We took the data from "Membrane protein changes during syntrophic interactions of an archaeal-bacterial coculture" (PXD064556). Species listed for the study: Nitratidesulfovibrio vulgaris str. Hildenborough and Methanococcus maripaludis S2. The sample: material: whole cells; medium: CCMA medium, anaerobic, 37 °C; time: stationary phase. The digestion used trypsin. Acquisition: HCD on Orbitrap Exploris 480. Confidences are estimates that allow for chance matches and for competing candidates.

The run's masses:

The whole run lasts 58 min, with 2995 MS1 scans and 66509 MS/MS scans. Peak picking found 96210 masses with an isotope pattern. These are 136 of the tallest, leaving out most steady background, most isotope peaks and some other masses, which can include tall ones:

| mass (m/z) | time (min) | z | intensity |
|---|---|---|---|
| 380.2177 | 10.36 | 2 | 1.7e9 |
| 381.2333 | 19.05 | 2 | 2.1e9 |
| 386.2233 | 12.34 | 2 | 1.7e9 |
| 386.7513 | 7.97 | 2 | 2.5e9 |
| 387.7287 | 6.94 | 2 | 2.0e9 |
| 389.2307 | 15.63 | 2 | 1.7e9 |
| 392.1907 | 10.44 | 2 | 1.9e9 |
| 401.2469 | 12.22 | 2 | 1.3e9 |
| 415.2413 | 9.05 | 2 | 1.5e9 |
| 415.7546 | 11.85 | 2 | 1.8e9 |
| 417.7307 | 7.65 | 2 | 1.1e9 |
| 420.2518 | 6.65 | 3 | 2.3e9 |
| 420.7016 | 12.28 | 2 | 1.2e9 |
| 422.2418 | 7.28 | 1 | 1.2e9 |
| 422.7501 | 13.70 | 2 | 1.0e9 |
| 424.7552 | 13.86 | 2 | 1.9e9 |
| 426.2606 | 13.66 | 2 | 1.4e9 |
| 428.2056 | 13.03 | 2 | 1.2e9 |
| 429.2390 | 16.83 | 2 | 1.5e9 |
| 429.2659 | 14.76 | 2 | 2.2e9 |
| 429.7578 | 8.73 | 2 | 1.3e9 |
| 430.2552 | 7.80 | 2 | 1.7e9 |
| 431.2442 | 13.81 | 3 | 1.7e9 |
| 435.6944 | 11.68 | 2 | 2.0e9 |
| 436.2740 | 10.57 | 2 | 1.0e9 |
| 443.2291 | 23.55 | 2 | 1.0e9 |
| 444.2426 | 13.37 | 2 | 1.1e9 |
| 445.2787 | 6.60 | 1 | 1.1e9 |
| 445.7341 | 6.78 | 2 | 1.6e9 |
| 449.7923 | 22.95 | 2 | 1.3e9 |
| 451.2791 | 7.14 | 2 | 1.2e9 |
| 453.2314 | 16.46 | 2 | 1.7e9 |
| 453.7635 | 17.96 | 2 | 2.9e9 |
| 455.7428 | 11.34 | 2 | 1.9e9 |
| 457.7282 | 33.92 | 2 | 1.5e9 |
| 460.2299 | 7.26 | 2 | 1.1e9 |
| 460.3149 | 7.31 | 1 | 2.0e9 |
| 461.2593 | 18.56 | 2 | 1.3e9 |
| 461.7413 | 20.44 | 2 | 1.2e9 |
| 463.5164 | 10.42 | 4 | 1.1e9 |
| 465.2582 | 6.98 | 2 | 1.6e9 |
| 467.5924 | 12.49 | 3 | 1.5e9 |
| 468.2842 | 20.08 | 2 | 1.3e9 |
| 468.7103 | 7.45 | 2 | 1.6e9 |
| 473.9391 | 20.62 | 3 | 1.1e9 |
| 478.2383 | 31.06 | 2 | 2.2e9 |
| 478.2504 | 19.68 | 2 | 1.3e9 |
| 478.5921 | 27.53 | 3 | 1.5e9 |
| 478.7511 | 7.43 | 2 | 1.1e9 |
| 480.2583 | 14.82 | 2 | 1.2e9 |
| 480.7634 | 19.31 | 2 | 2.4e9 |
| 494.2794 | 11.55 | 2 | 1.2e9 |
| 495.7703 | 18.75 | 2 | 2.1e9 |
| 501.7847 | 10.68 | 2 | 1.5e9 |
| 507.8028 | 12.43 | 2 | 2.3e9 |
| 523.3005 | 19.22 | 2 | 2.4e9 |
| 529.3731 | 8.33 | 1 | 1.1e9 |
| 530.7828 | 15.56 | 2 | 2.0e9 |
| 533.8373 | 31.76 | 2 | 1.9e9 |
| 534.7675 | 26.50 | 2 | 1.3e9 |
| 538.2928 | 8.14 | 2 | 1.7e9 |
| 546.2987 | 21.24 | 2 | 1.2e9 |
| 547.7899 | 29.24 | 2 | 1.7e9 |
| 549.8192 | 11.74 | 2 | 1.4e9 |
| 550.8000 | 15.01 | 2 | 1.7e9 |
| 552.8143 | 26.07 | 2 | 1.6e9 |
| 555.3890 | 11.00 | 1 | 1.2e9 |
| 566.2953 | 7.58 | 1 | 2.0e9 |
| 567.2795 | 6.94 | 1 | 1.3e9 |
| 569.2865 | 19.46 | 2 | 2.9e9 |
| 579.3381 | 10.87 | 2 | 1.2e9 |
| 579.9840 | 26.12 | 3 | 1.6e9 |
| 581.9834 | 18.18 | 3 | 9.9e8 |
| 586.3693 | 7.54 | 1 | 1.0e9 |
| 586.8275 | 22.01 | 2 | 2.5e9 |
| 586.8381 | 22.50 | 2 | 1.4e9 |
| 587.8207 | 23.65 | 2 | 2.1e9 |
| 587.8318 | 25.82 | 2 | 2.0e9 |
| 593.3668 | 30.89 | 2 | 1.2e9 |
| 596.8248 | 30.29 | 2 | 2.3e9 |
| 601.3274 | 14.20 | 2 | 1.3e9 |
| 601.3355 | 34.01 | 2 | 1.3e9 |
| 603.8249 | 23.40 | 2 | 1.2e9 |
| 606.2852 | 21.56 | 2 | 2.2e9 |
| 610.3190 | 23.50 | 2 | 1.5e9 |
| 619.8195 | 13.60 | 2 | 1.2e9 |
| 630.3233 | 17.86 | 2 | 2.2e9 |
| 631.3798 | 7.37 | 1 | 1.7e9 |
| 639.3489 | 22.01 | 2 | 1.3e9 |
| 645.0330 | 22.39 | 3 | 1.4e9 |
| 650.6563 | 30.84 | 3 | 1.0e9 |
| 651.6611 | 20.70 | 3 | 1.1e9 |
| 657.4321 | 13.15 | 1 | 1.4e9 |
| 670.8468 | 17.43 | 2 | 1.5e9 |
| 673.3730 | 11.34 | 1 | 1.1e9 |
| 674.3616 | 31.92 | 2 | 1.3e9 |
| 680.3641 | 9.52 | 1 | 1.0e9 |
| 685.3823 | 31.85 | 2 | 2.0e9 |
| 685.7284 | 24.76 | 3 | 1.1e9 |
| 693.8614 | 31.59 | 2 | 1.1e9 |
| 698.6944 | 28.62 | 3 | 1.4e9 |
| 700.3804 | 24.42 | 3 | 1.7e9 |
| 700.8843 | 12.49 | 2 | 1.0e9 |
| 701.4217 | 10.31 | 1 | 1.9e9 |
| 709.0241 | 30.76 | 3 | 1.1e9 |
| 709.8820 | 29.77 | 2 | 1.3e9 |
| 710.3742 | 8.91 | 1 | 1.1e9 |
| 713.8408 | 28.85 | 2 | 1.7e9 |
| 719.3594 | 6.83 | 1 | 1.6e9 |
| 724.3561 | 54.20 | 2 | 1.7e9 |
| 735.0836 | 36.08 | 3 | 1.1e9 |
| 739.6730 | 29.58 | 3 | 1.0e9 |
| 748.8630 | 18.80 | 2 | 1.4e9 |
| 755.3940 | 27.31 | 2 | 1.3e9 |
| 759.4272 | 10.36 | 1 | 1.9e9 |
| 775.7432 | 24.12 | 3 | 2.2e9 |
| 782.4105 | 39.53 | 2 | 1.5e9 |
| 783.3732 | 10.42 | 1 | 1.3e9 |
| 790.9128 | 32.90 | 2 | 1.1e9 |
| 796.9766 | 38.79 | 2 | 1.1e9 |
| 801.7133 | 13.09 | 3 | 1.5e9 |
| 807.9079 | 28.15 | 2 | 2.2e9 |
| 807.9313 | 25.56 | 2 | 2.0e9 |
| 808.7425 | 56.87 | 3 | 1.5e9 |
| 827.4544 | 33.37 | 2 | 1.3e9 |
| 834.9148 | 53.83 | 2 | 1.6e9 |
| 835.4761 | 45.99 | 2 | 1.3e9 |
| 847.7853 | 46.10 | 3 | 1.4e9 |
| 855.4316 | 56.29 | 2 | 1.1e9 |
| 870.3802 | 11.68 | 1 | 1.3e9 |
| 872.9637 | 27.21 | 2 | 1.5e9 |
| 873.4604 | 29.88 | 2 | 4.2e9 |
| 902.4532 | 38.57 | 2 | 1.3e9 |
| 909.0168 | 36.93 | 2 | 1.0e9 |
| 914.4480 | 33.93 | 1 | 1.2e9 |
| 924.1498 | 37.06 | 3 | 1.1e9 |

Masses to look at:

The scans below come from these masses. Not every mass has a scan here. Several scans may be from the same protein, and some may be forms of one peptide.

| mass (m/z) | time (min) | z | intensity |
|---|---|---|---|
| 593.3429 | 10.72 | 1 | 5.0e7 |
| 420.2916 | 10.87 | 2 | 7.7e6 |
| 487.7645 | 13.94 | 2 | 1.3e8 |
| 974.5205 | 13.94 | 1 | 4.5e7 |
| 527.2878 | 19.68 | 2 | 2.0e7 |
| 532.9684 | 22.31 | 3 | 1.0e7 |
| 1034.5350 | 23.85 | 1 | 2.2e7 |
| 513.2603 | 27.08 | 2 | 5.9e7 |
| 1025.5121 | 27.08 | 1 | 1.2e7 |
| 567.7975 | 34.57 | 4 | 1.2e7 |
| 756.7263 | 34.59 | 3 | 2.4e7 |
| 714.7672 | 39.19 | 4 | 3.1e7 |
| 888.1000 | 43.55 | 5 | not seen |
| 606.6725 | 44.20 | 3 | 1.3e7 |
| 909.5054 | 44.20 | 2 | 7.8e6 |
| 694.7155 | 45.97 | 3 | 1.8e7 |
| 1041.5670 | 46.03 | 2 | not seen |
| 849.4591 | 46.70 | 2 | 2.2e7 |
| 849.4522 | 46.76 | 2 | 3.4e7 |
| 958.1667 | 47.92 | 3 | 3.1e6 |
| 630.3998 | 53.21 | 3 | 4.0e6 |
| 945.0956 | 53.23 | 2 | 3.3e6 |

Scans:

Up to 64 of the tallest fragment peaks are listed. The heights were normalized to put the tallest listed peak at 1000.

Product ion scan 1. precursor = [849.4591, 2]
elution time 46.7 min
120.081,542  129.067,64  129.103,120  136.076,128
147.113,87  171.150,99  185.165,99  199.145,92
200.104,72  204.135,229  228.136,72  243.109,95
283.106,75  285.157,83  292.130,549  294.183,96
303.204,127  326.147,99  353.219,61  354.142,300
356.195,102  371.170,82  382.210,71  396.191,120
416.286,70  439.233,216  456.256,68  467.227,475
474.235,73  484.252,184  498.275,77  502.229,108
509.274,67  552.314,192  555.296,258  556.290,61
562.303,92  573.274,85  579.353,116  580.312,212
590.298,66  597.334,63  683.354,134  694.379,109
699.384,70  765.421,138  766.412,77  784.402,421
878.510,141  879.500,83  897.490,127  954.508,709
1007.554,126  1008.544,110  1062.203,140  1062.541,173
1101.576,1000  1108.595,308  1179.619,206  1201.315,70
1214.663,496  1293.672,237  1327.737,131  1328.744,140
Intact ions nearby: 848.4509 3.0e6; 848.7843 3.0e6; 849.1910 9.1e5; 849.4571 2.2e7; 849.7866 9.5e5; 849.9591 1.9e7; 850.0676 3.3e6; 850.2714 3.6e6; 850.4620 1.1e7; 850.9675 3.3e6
Leading candidate: GAAGNLLFGITQGGFFK
Match confidence: secure, 99%
From: Queuine tRNA-ribosyltransferase (tgt, Q72E53, Nitratidesulfovibrio vulgaris)
Fragment assignments:
y10: 1101.58
y9: 954.51
Imm-F: 120.08
y11: 1214.66
b6-NH3: 467.23
y7: 784.40
b5-NH3: 354.14
y5: 555.30
b7-NH3: 580.31
b6: 484.25
y12 iso1: 1328.74
y6: 683.35
y12: 1327.74
y8: 897.49
y1-H2O: 129.10
internal-AGNL: 356.20
y2: 294.18
internal-AGN: 243.11
y1: 147.11
internal-GNL: 285.16
b5: 371.17
y4: 498.28
internal-NL: 228.14
b3: 200.10
a6: 456.26
b2: 129.07
b7: 597.33

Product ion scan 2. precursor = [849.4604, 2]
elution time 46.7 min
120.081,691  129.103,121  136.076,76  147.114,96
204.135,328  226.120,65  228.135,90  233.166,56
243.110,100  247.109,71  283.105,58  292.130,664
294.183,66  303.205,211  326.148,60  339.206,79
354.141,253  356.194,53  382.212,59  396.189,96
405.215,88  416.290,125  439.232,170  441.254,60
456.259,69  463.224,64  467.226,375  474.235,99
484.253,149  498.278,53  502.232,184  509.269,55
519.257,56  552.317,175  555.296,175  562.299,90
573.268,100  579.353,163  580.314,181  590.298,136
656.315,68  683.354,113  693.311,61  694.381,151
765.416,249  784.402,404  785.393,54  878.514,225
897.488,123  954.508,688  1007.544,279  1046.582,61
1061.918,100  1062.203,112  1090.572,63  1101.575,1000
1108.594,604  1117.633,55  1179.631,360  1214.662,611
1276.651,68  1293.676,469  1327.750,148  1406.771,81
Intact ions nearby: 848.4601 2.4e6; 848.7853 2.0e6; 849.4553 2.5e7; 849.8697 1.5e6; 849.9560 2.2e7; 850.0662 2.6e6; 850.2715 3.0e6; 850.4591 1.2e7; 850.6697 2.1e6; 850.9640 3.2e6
The same precursor as scan 1 and at about the same time. Recurring here: that scan's y5, y6, y7, y8, y9, y10, y11 and y12.
Leading candidate: GAAGNLLFGITQGGFFK
Match confidence: secure, 99%
From: Queuine tRNA-ribosyltransferase (tgt, Q72E53, Nitratidesulfovibrio vulgaris)
Fragment assignments:
y10: 1101.58
Imm-F: 120.08
y9: 954.51
y11: 1214.66
y7: 784.40
b6-NH3: 467.23
b5-NH3: 354.14
b7-NH3: 580.31
y5: 555.30
b6: 484.25
y12: 1327.75
y8: 897.49
y1-H2O: 129.10
y6: 683.35
internal-AGN: 243.11
y1: 147.11
internal-NL: 228.14
a6: 456.26
y2: 294.18
y3: 441.25
internal-AGNL: 356.19
y4: 498.28

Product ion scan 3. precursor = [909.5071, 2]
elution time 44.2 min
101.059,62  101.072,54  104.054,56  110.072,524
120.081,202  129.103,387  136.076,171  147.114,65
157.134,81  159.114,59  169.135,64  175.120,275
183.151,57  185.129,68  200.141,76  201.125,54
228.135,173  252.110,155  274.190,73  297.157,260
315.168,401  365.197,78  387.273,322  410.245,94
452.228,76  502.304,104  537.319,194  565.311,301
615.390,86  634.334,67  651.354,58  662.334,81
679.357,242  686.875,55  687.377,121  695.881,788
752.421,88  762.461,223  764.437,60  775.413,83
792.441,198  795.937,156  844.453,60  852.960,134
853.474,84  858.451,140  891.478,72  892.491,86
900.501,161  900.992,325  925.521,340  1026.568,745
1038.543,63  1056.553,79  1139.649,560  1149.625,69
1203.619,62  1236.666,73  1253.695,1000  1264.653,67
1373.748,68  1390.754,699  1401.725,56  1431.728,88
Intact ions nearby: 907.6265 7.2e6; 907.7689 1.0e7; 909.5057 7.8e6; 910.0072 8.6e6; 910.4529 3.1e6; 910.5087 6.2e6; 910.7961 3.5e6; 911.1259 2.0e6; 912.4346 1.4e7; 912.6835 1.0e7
Leading candidate: LNSIHNLTYFLDLVR
Match confidence: secure, 99%
From: Queuine tRNA-ribosyltransferase (tgt, Q72E53, Nitratidesulfovibrio vulgaris)
Fragment assignments:
y10: 1253.70
y11^2+: 695.88
y8: 1026.57
y11: 1390.75
y9: 1139.65
Imm-H: 110.07
b3: 315.17
y7: 925.52
parent-NH3^2+: 900.99
y3: 387.27
b5: 565.31
y1: 175.12
b3-H2O: 297.16
b6: 679.36
y6: 762.46
Imm-F: 120.08
b7: 792.44
a5: 537.32
b2: 228.14
Imm-Y: 136.08
parent-H2O^2+: 900.50
y13^2+: 795.94
internal-HN: 252.11
y14^2+: 852.96
y11-NH3^2+: 687.38
y4: 502.30
b4-H2O: 410.25
b12: 1431.73
y12^2+: 752.42
y5: 615.39
b7-NH3: 775.41
b6-NH3: 662.33
b9: 1056.55
internal-IHN: 365.20
a2: 200.14
internal-NSIH: 452.23
y2: 274.19
y10-NH3: 1236.67
b9-H2O: 1038.54
b10: 1203.62
y14-NH3^2+: 844.45
y11-H2O^2+: 686.88
internal-SI: 201.13

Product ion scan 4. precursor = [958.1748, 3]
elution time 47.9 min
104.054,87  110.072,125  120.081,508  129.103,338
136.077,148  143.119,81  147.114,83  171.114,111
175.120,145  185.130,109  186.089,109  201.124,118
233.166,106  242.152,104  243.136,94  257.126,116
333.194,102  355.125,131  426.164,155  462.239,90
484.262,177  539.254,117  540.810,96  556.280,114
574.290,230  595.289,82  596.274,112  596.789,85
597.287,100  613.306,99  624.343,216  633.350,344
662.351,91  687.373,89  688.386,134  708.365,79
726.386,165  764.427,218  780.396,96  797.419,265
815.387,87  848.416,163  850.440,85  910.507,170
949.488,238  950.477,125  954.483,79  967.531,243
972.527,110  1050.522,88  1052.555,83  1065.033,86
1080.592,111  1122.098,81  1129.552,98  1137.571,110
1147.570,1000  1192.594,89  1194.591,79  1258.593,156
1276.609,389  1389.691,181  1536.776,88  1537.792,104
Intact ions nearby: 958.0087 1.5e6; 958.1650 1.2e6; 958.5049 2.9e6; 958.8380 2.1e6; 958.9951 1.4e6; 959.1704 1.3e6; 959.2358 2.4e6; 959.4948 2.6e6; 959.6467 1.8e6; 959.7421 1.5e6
Leading candidate: QQDAIGLALGLQGAFIEPTTGETVEWK
Match confidence: probable, 90%
From: Probable membrane transporter protein (DVU_2958, Q726Z8, Nitratidesulfovibrio vulgaris)
Fragment assignments:
y10: 1147.57
Imm-F: 120.08
y11: 1276.61
y1-H2O: 129.10
b8: 797.42
b10: 967.53
y8: 949.49
y10^2+: 574.29
y12: 1389.69
b9: 910.51
b7: 726.39
y7: 848.42
y11-H2O: 1258.59
b4-NH3: 426.16
b3-NH3: 355.13
internal-TV: 201.12
b5-NH3: 539.25
b2: 257.13
b5: 556.28
b6-NH3: 596.27
internal-IG: 171.11
internal-QG: 186.09
internal-AI: 185.13
y13 iso1: 1537.79
internal-LQ: 242.15
y2: 333.19
b6: 613.31
y10-H2O: 1129.55
b8-NH3: 780.40
internal-IE: 243.14
y5: 662.35
y3: 462.24
y9: 1050.52
y13: 1536.78
y1: 147.11
b6-H2O: 595.29
y21-NH3^2+: 1122.10
internal-IG-CO: 143.12
b7-H2O: 708.37

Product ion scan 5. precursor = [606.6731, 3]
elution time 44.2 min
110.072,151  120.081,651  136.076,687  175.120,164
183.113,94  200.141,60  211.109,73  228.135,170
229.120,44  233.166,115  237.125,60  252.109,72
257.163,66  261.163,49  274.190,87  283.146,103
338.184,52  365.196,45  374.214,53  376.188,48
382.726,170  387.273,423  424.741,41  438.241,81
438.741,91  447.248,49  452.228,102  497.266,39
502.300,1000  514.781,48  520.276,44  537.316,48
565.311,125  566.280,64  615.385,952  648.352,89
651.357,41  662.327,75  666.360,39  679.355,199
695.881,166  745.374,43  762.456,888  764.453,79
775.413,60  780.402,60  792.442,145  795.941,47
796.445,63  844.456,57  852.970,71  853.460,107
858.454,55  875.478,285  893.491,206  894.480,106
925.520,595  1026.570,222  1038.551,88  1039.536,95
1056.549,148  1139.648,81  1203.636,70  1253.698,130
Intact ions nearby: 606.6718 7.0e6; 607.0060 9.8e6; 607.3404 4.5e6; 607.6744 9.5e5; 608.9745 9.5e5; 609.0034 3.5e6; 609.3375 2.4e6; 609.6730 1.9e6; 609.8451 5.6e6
The same neutral mass as scan 3, at another charge and at about the same time. Shared peaks include that scan's y6, y7, y8, y9, y10, y11^2+, y13^2+ and y14^2+.
Leading candidate: LNSIHNLTYFLDLVR
Match confidence: secure, 99%
From: Queuine tRNA-ribosyltransferase (tgt, Q72E53, Nitratidesulfovibrio vulgaris)
Fragment assignments:
y4: 502.30
y5: 615.39
y6: 762.46
Imm-Y: 136.08
Imm-F: 120.08
y7: 925.52
y3: 387.27
b8-H2O: 875.48
y8: 1026.57
b8: 893.49
b6: 679.36
b2: 228.14
y11^2+: 695.88
y1: 175.12
Imm-H: 110.07
b9: 1056.55
b7: 792.44
y10: 1253.70
b5: 565.31
internal-FL-CO: 233.17
internal-NSIH: 452.23
b9-NH3: 1039.54
b8-NH3^2+: 438.74
b9-H2O: 1038.55
y2: 274.19
y9: 1139.65
b8-H2O^2+: 438.24
b6-NH3: 662.33
b2-NH3: 211.11
internal-HN: 252.11
y14^2+: 852.97
b10: 1203.64
y2-NH3: 257.16
y13^2+ iso1: 796.45
b7-NH3: 775.41
a2: 200.14
y14-NH3^2+: 844.46
internal-SIH: 338.18
internal-FL: 261.16
b8^2+: 447.25
internal-FLD: 376.19
a5: 537.32
y13^2+: 795.94
internal-IHN: 365.20
internal-LD: 229.12
a6: 651.36

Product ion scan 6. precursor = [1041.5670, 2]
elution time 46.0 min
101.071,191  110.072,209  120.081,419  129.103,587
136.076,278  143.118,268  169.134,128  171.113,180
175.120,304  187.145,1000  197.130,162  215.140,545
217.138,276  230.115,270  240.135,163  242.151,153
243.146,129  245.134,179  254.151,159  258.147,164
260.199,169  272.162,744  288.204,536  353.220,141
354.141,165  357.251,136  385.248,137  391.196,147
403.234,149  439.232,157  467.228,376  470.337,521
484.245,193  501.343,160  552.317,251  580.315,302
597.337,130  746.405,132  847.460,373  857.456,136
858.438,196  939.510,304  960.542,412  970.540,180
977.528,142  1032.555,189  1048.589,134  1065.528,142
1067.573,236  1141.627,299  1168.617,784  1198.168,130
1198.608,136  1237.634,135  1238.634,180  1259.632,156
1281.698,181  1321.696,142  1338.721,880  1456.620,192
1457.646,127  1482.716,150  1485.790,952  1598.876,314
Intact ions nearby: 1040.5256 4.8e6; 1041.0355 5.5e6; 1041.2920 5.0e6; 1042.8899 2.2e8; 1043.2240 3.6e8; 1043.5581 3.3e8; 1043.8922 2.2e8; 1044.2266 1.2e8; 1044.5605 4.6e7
Compared with scan 2, this peptide measures about 384.21 Da heavier. Moved by the same mass: scan 2's y5 to 939.51 (y8 here), y6 to 1067.57 (y9 here), y7 to 1168.62 (y10 here), y8 to 1281.70 (y11 here), y9 to 1338.72 (y12 here).
Leading candidate: GAAGNLLFGITQGGFFKDLR
Match confidence: secure, 99%
From: Queuine tRNA-ribosyltransferase (tgt, Q72E53, Nitratidesulfovibrio vulgaris)
Fragment assignments:
internal-IT-CO: 187.15
y13: 1485.79
y12: 1338.72
y10: 1168.62
internal-GIT: 272.16
internal-IT: 215.14
y2: 288.20
Imm-F: 120.08
b6-NH3: 467.23
y14: 1598.88
y1: 175.12
y8: 939.51
b7-NH3: 580.32
internal-TQ: 230.12
internal-GI-CO: 143.12
y9: 1067.57
a2: 101.07
parent-H2O^2+: 1032.56
y11: 1281.70
internal-GI: 171.11
b5-NH3: 354.14
internal-IT-H2O: 197.13
internal-GIT-H2O: 254.15
y3: 403.23
y12-NH3: 1321.70
y18^2+: 977.53
b7: 597.34

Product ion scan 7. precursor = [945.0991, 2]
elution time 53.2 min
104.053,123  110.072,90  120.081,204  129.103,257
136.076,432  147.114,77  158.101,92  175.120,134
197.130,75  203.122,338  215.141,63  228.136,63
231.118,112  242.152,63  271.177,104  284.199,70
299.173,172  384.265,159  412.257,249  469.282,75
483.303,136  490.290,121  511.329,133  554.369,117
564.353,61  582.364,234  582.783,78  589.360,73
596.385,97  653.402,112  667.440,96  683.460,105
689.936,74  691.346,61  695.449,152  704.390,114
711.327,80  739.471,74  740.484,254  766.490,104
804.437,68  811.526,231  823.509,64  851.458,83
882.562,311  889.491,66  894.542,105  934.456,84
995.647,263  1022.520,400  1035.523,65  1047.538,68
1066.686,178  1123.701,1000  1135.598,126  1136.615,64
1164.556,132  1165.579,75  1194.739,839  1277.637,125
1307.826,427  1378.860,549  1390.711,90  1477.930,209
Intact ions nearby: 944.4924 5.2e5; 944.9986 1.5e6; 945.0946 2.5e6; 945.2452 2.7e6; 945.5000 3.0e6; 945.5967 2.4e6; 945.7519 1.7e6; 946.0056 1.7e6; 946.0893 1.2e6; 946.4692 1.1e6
Leading candidate: GAGLLVALAGALAAGPGLLKR
Match confidence: secure, 99%
From: Probable membrane transporter protein (DVU_2958, Q726Z8, Nitratidesulfovibrio vulgaris)
Fragment assignments:
y12: 1123.70
y13: 1194.74
y15: 1378.86
y14: 1307.83
y9: 882.56
y10: 995.65
y7: 740.48
b5: 412.26
b7: 582.36
y8: 811.53
y16: 1477.93
y11: 1066.69
b4: 299.17
a5: 384.27
b8: 695.45
y1: 175.12
b6: 511.33
a7: 554.37
y6: 683.46
b11: 894.54
a4: 271.18
b9: 766.49
y15^2+: 689.94
y16^2+: 739.47
y13-NH3^2+: 589.36
internal-GLL: 284.20
b10: 823.51
internal-AGL: 242.15
b7-H2O: 564.35

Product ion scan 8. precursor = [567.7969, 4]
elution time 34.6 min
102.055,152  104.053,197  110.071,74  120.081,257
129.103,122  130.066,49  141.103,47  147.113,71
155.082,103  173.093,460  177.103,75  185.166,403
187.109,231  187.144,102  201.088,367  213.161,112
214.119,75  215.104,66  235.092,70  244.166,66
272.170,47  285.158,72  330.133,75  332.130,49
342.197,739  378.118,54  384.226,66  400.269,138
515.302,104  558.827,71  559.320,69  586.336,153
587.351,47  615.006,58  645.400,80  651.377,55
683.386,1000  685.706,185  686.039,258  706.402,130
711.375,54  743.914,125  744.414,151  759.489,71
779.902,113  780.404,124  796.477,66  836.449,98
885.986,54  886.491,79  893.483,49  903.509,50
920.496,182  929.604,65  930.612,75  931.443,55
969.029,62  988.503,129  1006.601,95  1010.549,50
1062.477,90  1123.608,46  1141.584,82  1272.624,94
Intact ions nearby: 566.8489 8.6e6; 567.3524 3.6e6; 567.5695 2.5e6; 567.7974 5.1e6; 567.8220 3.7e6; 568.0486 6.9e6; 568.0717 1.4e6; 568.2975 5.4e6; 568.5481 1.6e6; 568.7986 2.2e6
Leading candidate: AEMMDLLYHSAPLLPADKPR
Match confidence: secure, 99%
From: Queuine tRNA-ribosyltransferase (tgt, Q72E53, Nitratidesulfovibrio vulgaris)
Fragment assignments:
y6: 683.39
y6^2+: 342.20
a2: 173.09
b2: 201.09
Imm-M: 104.05
y5: 586.34
Imm-E: 102.06
y3: 400.27
y4: 515.30
y9: 1006.60
Imm-H: 110.07
y5-NH3^2+: 285.16
y7: 796.48
y17^2+: 969.03
y12^2+: 651.38
internal-MMD: 378.12
y16^2+: 903.51
b3: 332.13
y2: 272.17

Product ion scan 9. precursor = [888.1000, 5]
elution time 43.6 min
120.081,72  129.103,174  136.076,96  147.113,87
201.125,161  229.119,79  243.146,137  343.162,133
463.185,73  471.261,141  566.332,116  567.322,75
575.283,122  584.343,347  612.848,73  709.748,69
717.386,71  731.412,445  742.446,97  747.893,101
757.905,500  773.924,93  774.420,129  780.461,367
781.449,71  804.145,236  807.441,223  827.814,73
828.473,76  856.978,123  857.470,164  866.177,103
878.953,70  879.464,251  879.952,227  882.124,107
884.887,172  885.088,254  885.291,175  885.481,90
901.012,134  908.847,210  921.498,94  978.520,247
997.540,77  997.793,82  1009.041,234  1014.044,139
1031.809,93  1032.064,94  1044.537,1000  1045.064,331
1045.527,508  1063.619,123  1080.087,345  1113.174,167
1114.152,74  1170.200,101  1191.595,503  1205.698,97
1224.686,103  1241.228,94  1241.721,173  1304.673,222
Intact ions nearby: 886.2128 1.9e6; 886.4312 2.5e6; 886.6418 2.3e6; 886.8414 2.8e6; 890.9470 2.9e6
Leading candidate: none found

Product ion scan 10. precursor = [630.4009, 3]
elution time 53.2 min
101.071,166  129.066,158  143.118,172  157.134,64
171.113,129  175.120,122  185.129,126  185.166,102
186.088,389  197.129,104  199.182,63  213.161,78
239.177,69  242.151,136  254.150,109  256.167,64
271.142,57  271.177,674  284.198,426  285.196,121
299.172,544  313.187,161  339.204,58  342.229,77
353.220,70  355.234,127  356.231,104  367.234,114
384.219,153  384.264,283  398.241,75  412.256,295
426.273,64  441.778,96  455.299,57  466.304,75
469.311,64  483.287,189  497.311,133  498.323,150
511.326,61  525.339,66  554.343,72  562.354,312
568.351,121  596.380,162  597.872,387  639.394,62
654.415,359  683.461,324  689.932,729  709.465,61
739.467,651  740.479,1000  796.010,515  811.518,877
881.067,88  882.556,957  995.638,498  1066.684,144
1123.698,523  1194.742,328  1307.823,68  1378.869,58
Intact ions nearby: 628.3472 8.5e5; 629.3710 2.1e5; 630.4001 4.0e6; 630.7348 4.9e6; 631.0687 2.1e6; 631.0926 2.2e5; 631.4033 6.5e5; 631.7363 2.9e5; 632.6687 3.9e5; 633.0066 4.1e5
The same neutral mass as scan 7, at another charge and at about the same time. The peaks in common include that scan's y10, y11, y12, y13, y14, y15, y15^2+ and y16^2+.
Leading candidate: GAGLLVALAGALAAGPGLLKR
Match confidence: secure, 99%
From: Probable membrane transporter protein (DVU_2958, Q726Z8, Nitratidesulfovibrio vulgaris)
Fragment assignments:
y7: 740.48
y9: 882.56
y8: 811.52
y15^2+: 689.93
a4: 271.18
y16^2+: 739.47
b4: 299.17
y12: 1123.70
y17^2+: 796.01
y10: 995.64
internal-GLL: 284.20
b3: 186.09
y13^2+: 597.87
y14^2+: 654.42
y13: 1194.74
y6: 683.46
y12^2+: 562.35
b5: 412.26
a5: 384.26
internal-GL-CO: 143.12
a2: 101.07
internal-ALAG: 313.19
b2: 129.07
y10^2+: 498.32
y11: 1066.68
internal-AGL: 242.15
internal-GL: 171.11
internal-AGLL: 355.23
internal-AL: 185.13
y1: 175.12
y5-NH3^2+: 285.20
internal-LV-CO: 185.17
y9^2+: 441.78
y19^2+: 881.07
internal-LV: 213.16
y14: 1307.82
internal-ALA: 256.17
internal-AL-CO: 157.13
b6: 511.33
y15: 1378.87

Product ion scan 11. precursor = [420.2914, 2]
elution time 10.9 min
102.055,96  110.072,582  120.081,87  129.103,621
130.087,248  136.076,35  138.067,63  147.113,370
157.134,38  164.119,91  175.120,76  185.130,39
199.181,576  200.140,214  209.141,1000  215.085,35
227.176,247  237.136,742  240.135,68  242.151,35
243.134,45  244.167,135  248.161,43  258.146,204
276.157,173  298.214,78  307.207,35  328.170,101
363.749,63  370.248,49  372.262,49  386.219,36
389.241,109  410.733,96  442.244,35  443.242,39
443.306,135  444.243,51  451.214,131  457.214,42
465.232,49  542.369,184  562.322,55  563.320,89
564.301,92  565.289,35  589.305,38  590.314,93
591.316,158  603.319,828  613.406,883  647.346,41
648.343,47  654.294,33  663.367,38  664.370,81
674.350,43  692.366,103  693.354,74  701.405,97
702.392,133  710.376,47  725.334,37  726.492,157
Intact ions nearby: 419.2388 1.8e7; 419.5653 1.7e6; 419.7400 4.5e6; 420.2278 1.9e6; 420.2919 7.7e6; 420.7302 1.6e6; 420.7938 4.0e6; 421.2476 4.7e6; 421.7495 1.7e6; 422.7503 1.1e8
Leading candidate: LLAVAKPK
Match confidence: secure, 99%
From: Probable membrane transporter protein (DVU_2958, Q726Z8, Nitratidesulfovibrio vulgaris)
Fragment assignments:
y6: 613.41
y1-H2O: 129.10
a2: 199.18
y1: 147.11
y1-NH3: 130.09
b2: 227.18
y5: 542.37
y7: 726.49
y2: 244.17
b3: 298.21
y7^2+: 363.75
y3: 372.26
internal-AVAK: 370.25
internal-AVA: 242.15
y6^2+: 307.21

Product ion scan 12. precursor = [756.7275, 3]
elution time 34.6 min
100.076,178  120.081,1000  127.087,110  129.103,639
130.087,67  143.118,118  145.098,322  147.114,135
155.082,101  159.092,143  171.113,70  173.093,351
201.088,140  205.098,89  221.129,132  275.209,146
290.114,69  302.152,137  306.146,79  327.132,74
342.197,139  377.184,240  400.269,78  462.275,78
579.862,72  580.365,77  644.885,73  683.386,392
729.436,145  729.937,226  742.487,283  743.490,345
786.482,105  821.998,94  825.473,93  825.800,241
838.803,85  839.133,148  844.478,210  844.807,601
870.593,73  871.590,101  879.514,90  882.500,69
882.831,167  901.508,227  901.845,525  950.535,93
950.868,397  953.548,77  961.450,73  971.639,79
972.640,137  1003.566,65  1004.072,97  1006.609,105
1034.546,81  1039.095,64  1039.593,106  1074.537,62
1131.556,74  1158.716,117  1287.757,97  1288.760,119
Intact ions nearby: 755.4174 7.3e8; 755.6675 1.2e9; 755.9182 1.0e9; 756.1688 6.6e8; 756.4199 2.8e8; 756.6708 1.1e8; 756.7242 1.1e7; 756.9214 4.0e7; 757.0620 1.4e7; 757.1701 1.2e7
Same neutral mass as scan 8, in a different charge state and at about the same time. Shared peaks include scan 8's b2, y3, y6, y6^2+ and y9.
Leading candidate: AEMMDLLYHSAPLLPADKPR
Match confidence: uncertain, 60%
Close rivals: none of these [uncertain, 40%]
From: Queuine tRNA-ribosyltransferase (tgt, Q72E53, Nitratidesulfovibrio vulgaris), if the peptide is right
Fragment assignments:
y6: 683.39
a2: 173.09
b2: 201.09
y6^2+: 342.20
y9: 1006.61
y18^2+: 1034.55
y3: 400.27

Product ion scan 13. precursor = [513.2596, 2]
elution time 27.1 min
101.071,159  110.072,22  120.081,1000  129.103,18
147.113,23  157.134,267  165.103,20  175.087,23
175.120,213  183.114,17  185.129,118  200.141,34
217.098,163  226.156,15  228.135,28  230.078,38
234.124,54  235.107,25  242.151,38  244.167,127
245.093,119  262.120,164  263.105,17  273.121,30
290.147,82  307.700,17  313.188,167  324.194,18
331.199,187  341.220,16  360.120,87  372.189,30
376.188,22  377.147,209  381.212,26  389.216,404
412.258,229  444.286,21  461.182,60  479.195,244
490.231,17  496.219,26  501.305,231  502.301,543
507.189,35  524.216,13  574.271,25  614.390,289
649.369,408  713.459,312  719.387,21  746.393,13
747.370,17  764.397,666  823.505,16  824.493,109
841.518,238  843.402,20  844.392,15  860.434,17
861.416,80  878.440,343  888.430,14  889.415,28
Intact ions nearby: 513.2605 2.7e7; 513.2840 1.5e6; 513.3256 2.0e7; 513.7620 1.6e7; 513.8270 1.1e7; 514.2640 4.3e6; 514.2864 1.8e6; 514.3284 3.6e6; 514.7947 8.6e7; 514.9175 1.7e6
Leading candidate: FNDFIVDR
Match confidence: secure, 99%
From: 6,7-dimethyl-8-ribityllumazine synthase (ribH, P61940, Nitratidesulfovibrio vulgaris)
Fragment assignments:
Imm-F: 120.08
y6: 764.40
y4: 502.30
y5: 649.37
y3: 389.22
y7: 878.44
y1: 175.12
b3: 377.15
b2: 262.12
b2-NH3: 245.09
b3-NH3: 360.12
y2: 290.15
y7-NH3: 861.42
a2: 234.12
internal-ND: 230.08
b4-NH3: 507.19
y2-NH3: 273.12
y3-NH3: 372.19
a4: 496.22
internal-DF-CO: 235.11
internal-DFI: 376.19
y7-H2O: 860.43
internal-DF: 263.11
y6-NH3: 747.37
internal-NDFI: 490.23
y6-H2O: 746.39
b4: 524.22
Likely interfering peptide: ALQVLGISPK, charge 2, m/z 513.33; its peaks: y1 147.11, b2 185.13, y2 244.17, b3 313.19, y3 331.20, b4 412.26, y4 444.29, y5 501.31, y6 614.39, y7 713.46, y8 841.52

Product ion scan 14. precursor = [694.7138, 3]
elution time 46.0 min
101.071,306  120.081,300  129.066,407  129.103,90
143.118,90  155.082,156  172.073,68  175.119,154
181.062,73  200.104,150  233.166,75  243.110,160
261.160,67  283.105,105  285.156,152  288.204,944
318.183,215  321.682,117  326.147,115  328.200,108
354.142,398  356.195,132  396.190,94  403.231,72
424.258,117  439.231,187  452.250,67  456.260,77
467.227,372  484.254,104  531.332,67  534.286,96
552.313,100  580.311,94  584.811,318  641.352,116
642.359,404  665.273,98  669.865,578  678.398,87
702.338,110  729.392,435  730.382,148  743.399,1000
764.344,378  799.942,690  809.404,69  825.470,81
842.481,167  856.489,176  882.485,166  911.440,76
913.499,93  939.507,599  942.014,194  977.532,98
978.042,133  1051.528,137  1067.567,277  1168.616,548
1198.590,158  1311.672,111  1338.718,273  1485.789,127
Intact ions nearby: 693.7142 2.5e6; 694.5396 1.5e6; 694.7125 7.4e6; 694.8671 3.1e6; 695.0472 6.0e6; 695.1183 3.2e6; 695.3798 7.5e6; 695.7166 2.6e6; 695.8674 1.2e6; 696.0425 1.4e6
Same neutral mass as scan 6, at another charge and at about the same time. Shared peaks include that scan's y2, y3, y8, y9, y10, y12, y13 and y18^2+.
Leading candidate: GAAGNLLFGITQGGFFKDLR
Match confidence: secure, 99%
From: Queuine tRNA-ribosyltransferase (tgt, Q72E53, Nitratidesulfovibrio vulgaris)
Fragment assignments:
y13^2+: 743.40
y2: 288.20
y14^2+: 799.94
y8: 939.51
y12^2+: 669.87
y10: 1168.62
b2: 129.07
b5-NH3: 354.14
b6-NH3: 467.23
y10^2+: 584.81
a2: 101.07
Imm-F: 120.08
y9: 1067.57
y12: 1338.72
internal-LFG: 318.18
y17^2+: 942.01
y15^2+: 856.49
y7: 882.49
internal-AGN: 243.11
y1: 175.12
internal-GNL: 285.16
b3: 200.10
y18^2+ iso1: 978.04
internal-AGNL: 356.20
y13: 1485.79
y11^2+: 641.35
b6: 484.25
y18^2+: 977.53
y9^2+: 534.29
b7-NH3: 580.31
y16^2+: 913.50
y5: 678.40
y6: 825.47
a6: 456.26
internal-LF-CO: 233.17
y3: 403.23
internal-GN: 172.07
internal-LF: 261.16
y4: 531.33
Likely interfering peptide: MDRFDVPKEIGDITFGLLSPEQIR, charge 4, m/z 694.87; its peaks: y5 642.36, b5 665.27, y6 729.39, b6 764.34, y7 842.48

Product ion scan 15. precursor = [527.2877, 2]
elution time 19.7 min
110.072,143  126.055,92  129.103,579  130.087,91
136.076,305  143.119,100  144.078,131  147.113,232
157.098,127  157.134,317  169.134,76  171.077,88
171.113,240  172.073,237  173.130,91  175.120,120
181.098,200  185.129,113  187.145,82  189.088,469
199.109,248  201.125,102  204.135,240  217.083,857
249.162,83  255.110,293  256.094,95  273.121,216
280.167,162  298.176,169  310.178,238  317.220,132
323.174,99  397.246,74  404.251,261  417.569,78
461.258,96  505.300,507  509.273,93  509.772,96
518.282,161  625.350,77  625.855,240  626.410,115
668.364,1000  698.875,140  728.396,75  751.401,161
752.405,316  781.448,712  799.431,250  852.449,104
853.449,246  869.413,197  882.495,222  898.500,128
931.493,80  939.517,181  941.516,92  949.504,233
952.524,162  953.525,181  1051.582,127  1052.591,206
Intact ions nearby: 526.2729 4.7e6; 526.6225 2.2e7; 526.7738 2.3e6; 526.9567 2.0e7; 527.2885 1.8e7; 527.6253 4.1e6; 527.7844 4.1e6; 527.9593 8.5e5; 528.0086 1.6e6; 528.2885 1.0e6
Leading candidate: NGTLYTSLGK
Match confidence: secure, 99%
From: Queuine tRNA-ribosyltransferase (tgt, Q72E53, Nitratidesulfovibrio vulgaris)
Fragment assignments:
y6: 668.36
y7: 781.45
y1-H2O: 129.10
y5: 505.30
Imm-Y: 136.08
b3-H2O: 255.11
y4: 404.25
y2: 204.14
b2: 172.07
y1: 147.11
y8: 882.50
b3: 273.12
y9: 939.52
parent-H2O^2+: 518.28
y3: 317.22
a2: 144.08
y9-H2O^2+: 461.26
b3-NH3: 256.09
y1-NH3: 130.09

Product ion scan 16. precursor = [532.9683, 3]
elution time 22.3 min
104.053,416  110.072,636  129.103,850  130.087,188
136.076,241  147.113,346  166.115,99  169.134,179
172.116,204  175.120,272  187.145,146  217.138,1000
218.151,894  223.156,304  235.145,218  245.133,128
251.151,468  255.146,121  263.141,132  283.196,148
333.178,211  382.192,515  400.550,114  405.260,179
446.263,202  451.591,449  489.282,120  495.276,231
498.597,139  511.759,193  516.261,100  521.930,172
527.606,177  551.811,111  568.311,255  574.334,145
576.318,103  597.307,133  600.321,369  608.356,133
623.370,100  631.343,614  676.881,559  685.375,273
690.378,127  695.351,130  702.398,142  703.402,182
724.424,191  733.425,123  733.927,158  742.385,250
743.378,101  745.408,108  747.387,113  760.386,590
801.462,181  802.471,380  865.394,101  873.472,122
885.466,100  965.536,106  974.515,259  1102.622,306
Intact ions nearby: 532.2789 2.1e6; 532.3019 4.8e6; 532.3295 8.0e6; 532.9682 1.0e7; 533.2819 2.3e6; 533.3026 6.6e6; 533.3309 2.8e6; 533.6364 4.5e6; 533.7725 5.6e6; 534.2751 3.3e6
Leading candidate: MLHIKTIEGQLDAK
Match confidence: secure, 99%
From: 6,7-dimethyl-8-ribityllumazine synthase (ribH, P61940, Nitratidesulfovibrio vulgaris)
Fragment assignments:
a2: 217.14
y2: 218.15
y1-H2O: 129.10
Imm-H: 110.07
y6: 631.34
y7: 760.39
y12^2+: 676.88
b3: 382.19
internal-LH: 251.15
y12^3+: 451.59
Imm-M: 104.05
y1: 147.11
y10: 1102.62
internal-LH-CO: 223.16
y9: 974.52
b4: 495.28
y3: 333.18
y4: 446.26
b6: 724.42
y1-NH3: 130.09
y13^2+ iso1: 733.93
y11^2+: 608.36
b2: 245.13
b12^2+: 690.38
y13^2+: 733.43
y8: 873.47
y10^2+: 551.81
b10^2+: 576.32
b5: 623.37

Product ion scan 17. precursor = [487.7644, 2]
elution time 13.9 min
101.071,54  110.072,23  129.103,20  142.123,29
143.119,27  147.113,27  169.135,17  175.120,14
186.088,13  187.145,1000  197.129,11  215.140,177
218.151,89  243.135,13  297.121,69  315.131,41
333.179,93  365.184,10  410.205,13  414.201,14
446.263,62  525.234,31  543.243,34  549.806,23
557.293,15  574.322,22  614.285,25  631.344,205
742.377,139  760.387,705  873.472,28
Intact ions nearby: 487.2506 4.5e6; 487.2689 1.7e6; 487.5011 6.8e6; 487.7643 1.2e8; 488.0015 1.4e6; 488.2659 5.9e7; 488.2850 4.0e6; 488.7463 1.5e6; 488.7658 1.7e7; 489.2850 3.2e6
Compared with scan 16, this peptide measures about 622.37 Da lighter. The peaks in common include that scan's y1, y2, y3, y4, y6, y7 and y8.
Leading candidate: TIEGQLDAK
Match confidence: secure, 99%
From: 6,7-dimethyl-8-ribityllumazine synthase (ribH, P61940, Nitratidesulfovibrio vulgaris)
Fragment assignments:
a2: 187.15
y7: 760.39
y6: 631.34
b2: 215.14
y7-H2O: 742.38
y3: 333.18
y2: 218.15
internal-EGQ-H2O: 297.12
y4: 446.26
Imm-Q: 101.07
internal-EGQ: 315.13
y8: 873.47
y1: 147.11
y5: 574.32
y1-H2O: 129.10
y5-NH3: 557.29
internal-GQLD: 414.20
internal-GQ: 186.09
internal-IE: 243.14
b2-H2O: 197.13

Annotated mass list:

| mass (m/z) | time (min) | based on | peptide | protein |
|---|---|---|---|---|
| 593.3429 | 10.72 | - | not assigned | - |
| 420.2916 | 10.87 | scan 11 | LLAVAKPK | Probable membrane transporter protein (Q726Z8) |
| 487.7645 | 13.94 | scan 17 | TIEGQLDAK | ribH |
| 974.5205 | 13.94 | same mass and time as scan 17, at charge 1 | TIEGQLDAK | ribH |
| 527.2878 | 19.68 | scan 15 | NGTLYTSLGK | tgt |
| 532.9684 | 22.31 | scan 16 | MLHIKTIEGQLDAK | ribH |
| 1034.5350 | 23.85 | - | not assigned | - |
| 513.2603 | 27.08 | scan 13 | FNDFIVDR | ribH |
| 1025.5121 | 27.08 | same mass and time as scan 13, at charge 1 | FNDFIVDR | ribH |
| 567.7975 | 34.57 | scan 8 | AEMMDLLYHSAPLLPADKPR | tgt |
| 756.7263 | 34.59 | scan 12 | AEMMDLLYHSAPLLPADKPR (uncertain) | tgt, if the peptide is right |
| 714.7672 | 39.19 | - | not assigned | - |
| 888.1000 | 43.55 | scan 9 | not assigned | - |
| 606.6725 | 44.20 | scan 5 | LNSIHNLTYFLDLVR | tgt |
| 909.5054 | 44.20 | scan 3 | LNSIHNLTYFLDLVR | tgt |
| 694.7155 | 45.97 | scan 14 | GAAGNLLFGITQGGFFKDLR | tgt |
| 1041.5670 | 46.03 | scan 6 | GAAGNLLFGITQGGFFKDLR | tgt |
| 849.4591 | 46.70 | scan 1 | GAAGNLLFGITQGGFFK | tgt |
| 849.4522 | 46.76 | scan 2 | GAAGNLLFGITQGGFFK | tgt |
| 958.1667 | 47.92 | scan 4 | QQDAIGLALGLQGAFIEPTTGETVEWK | Probable membrane transporter protein (Q726Z8) |
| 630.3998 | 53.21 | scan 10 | GAGLLVALAGALAAGPGLLKR | Probable membrane transporter protein (Q726Z8) |
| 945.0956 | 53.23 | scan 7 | GAGLLVALAGALAAGPGLLKR | Probable membrane transporter protein (Q726Z8) |

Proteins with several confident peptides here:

- Scans 1, 2, 3, 5, 6, 8, 14 and 15: 5 peptides of Queuine tRNA-ribosyltransferase (tgt, Q72E53, Nitratidesulfovibrio vulgaris). These scans cover residues 180-199, 226-245, 278-287 and 333-347 of its 375 residues. Scan 12 may belong here too.
- Scans 4, 7, 10 and 11: 3 peptides of Probable membrane transporter protein (DVU_2958, Q726Z8, Nitratidesulfovibrio vulgaris). These scans cover residues 102-122, 184-210 and 301-308 of its 332 residues.
- Scans 13, 16 and 17: 3 peptides of 6,7-dimethyl-8-ribityllumazine synthase (ribH, P61940, Nitratidesulfovibrio vulgaris). These scans cover residues 1-14 and 25-32 of its 156 residues.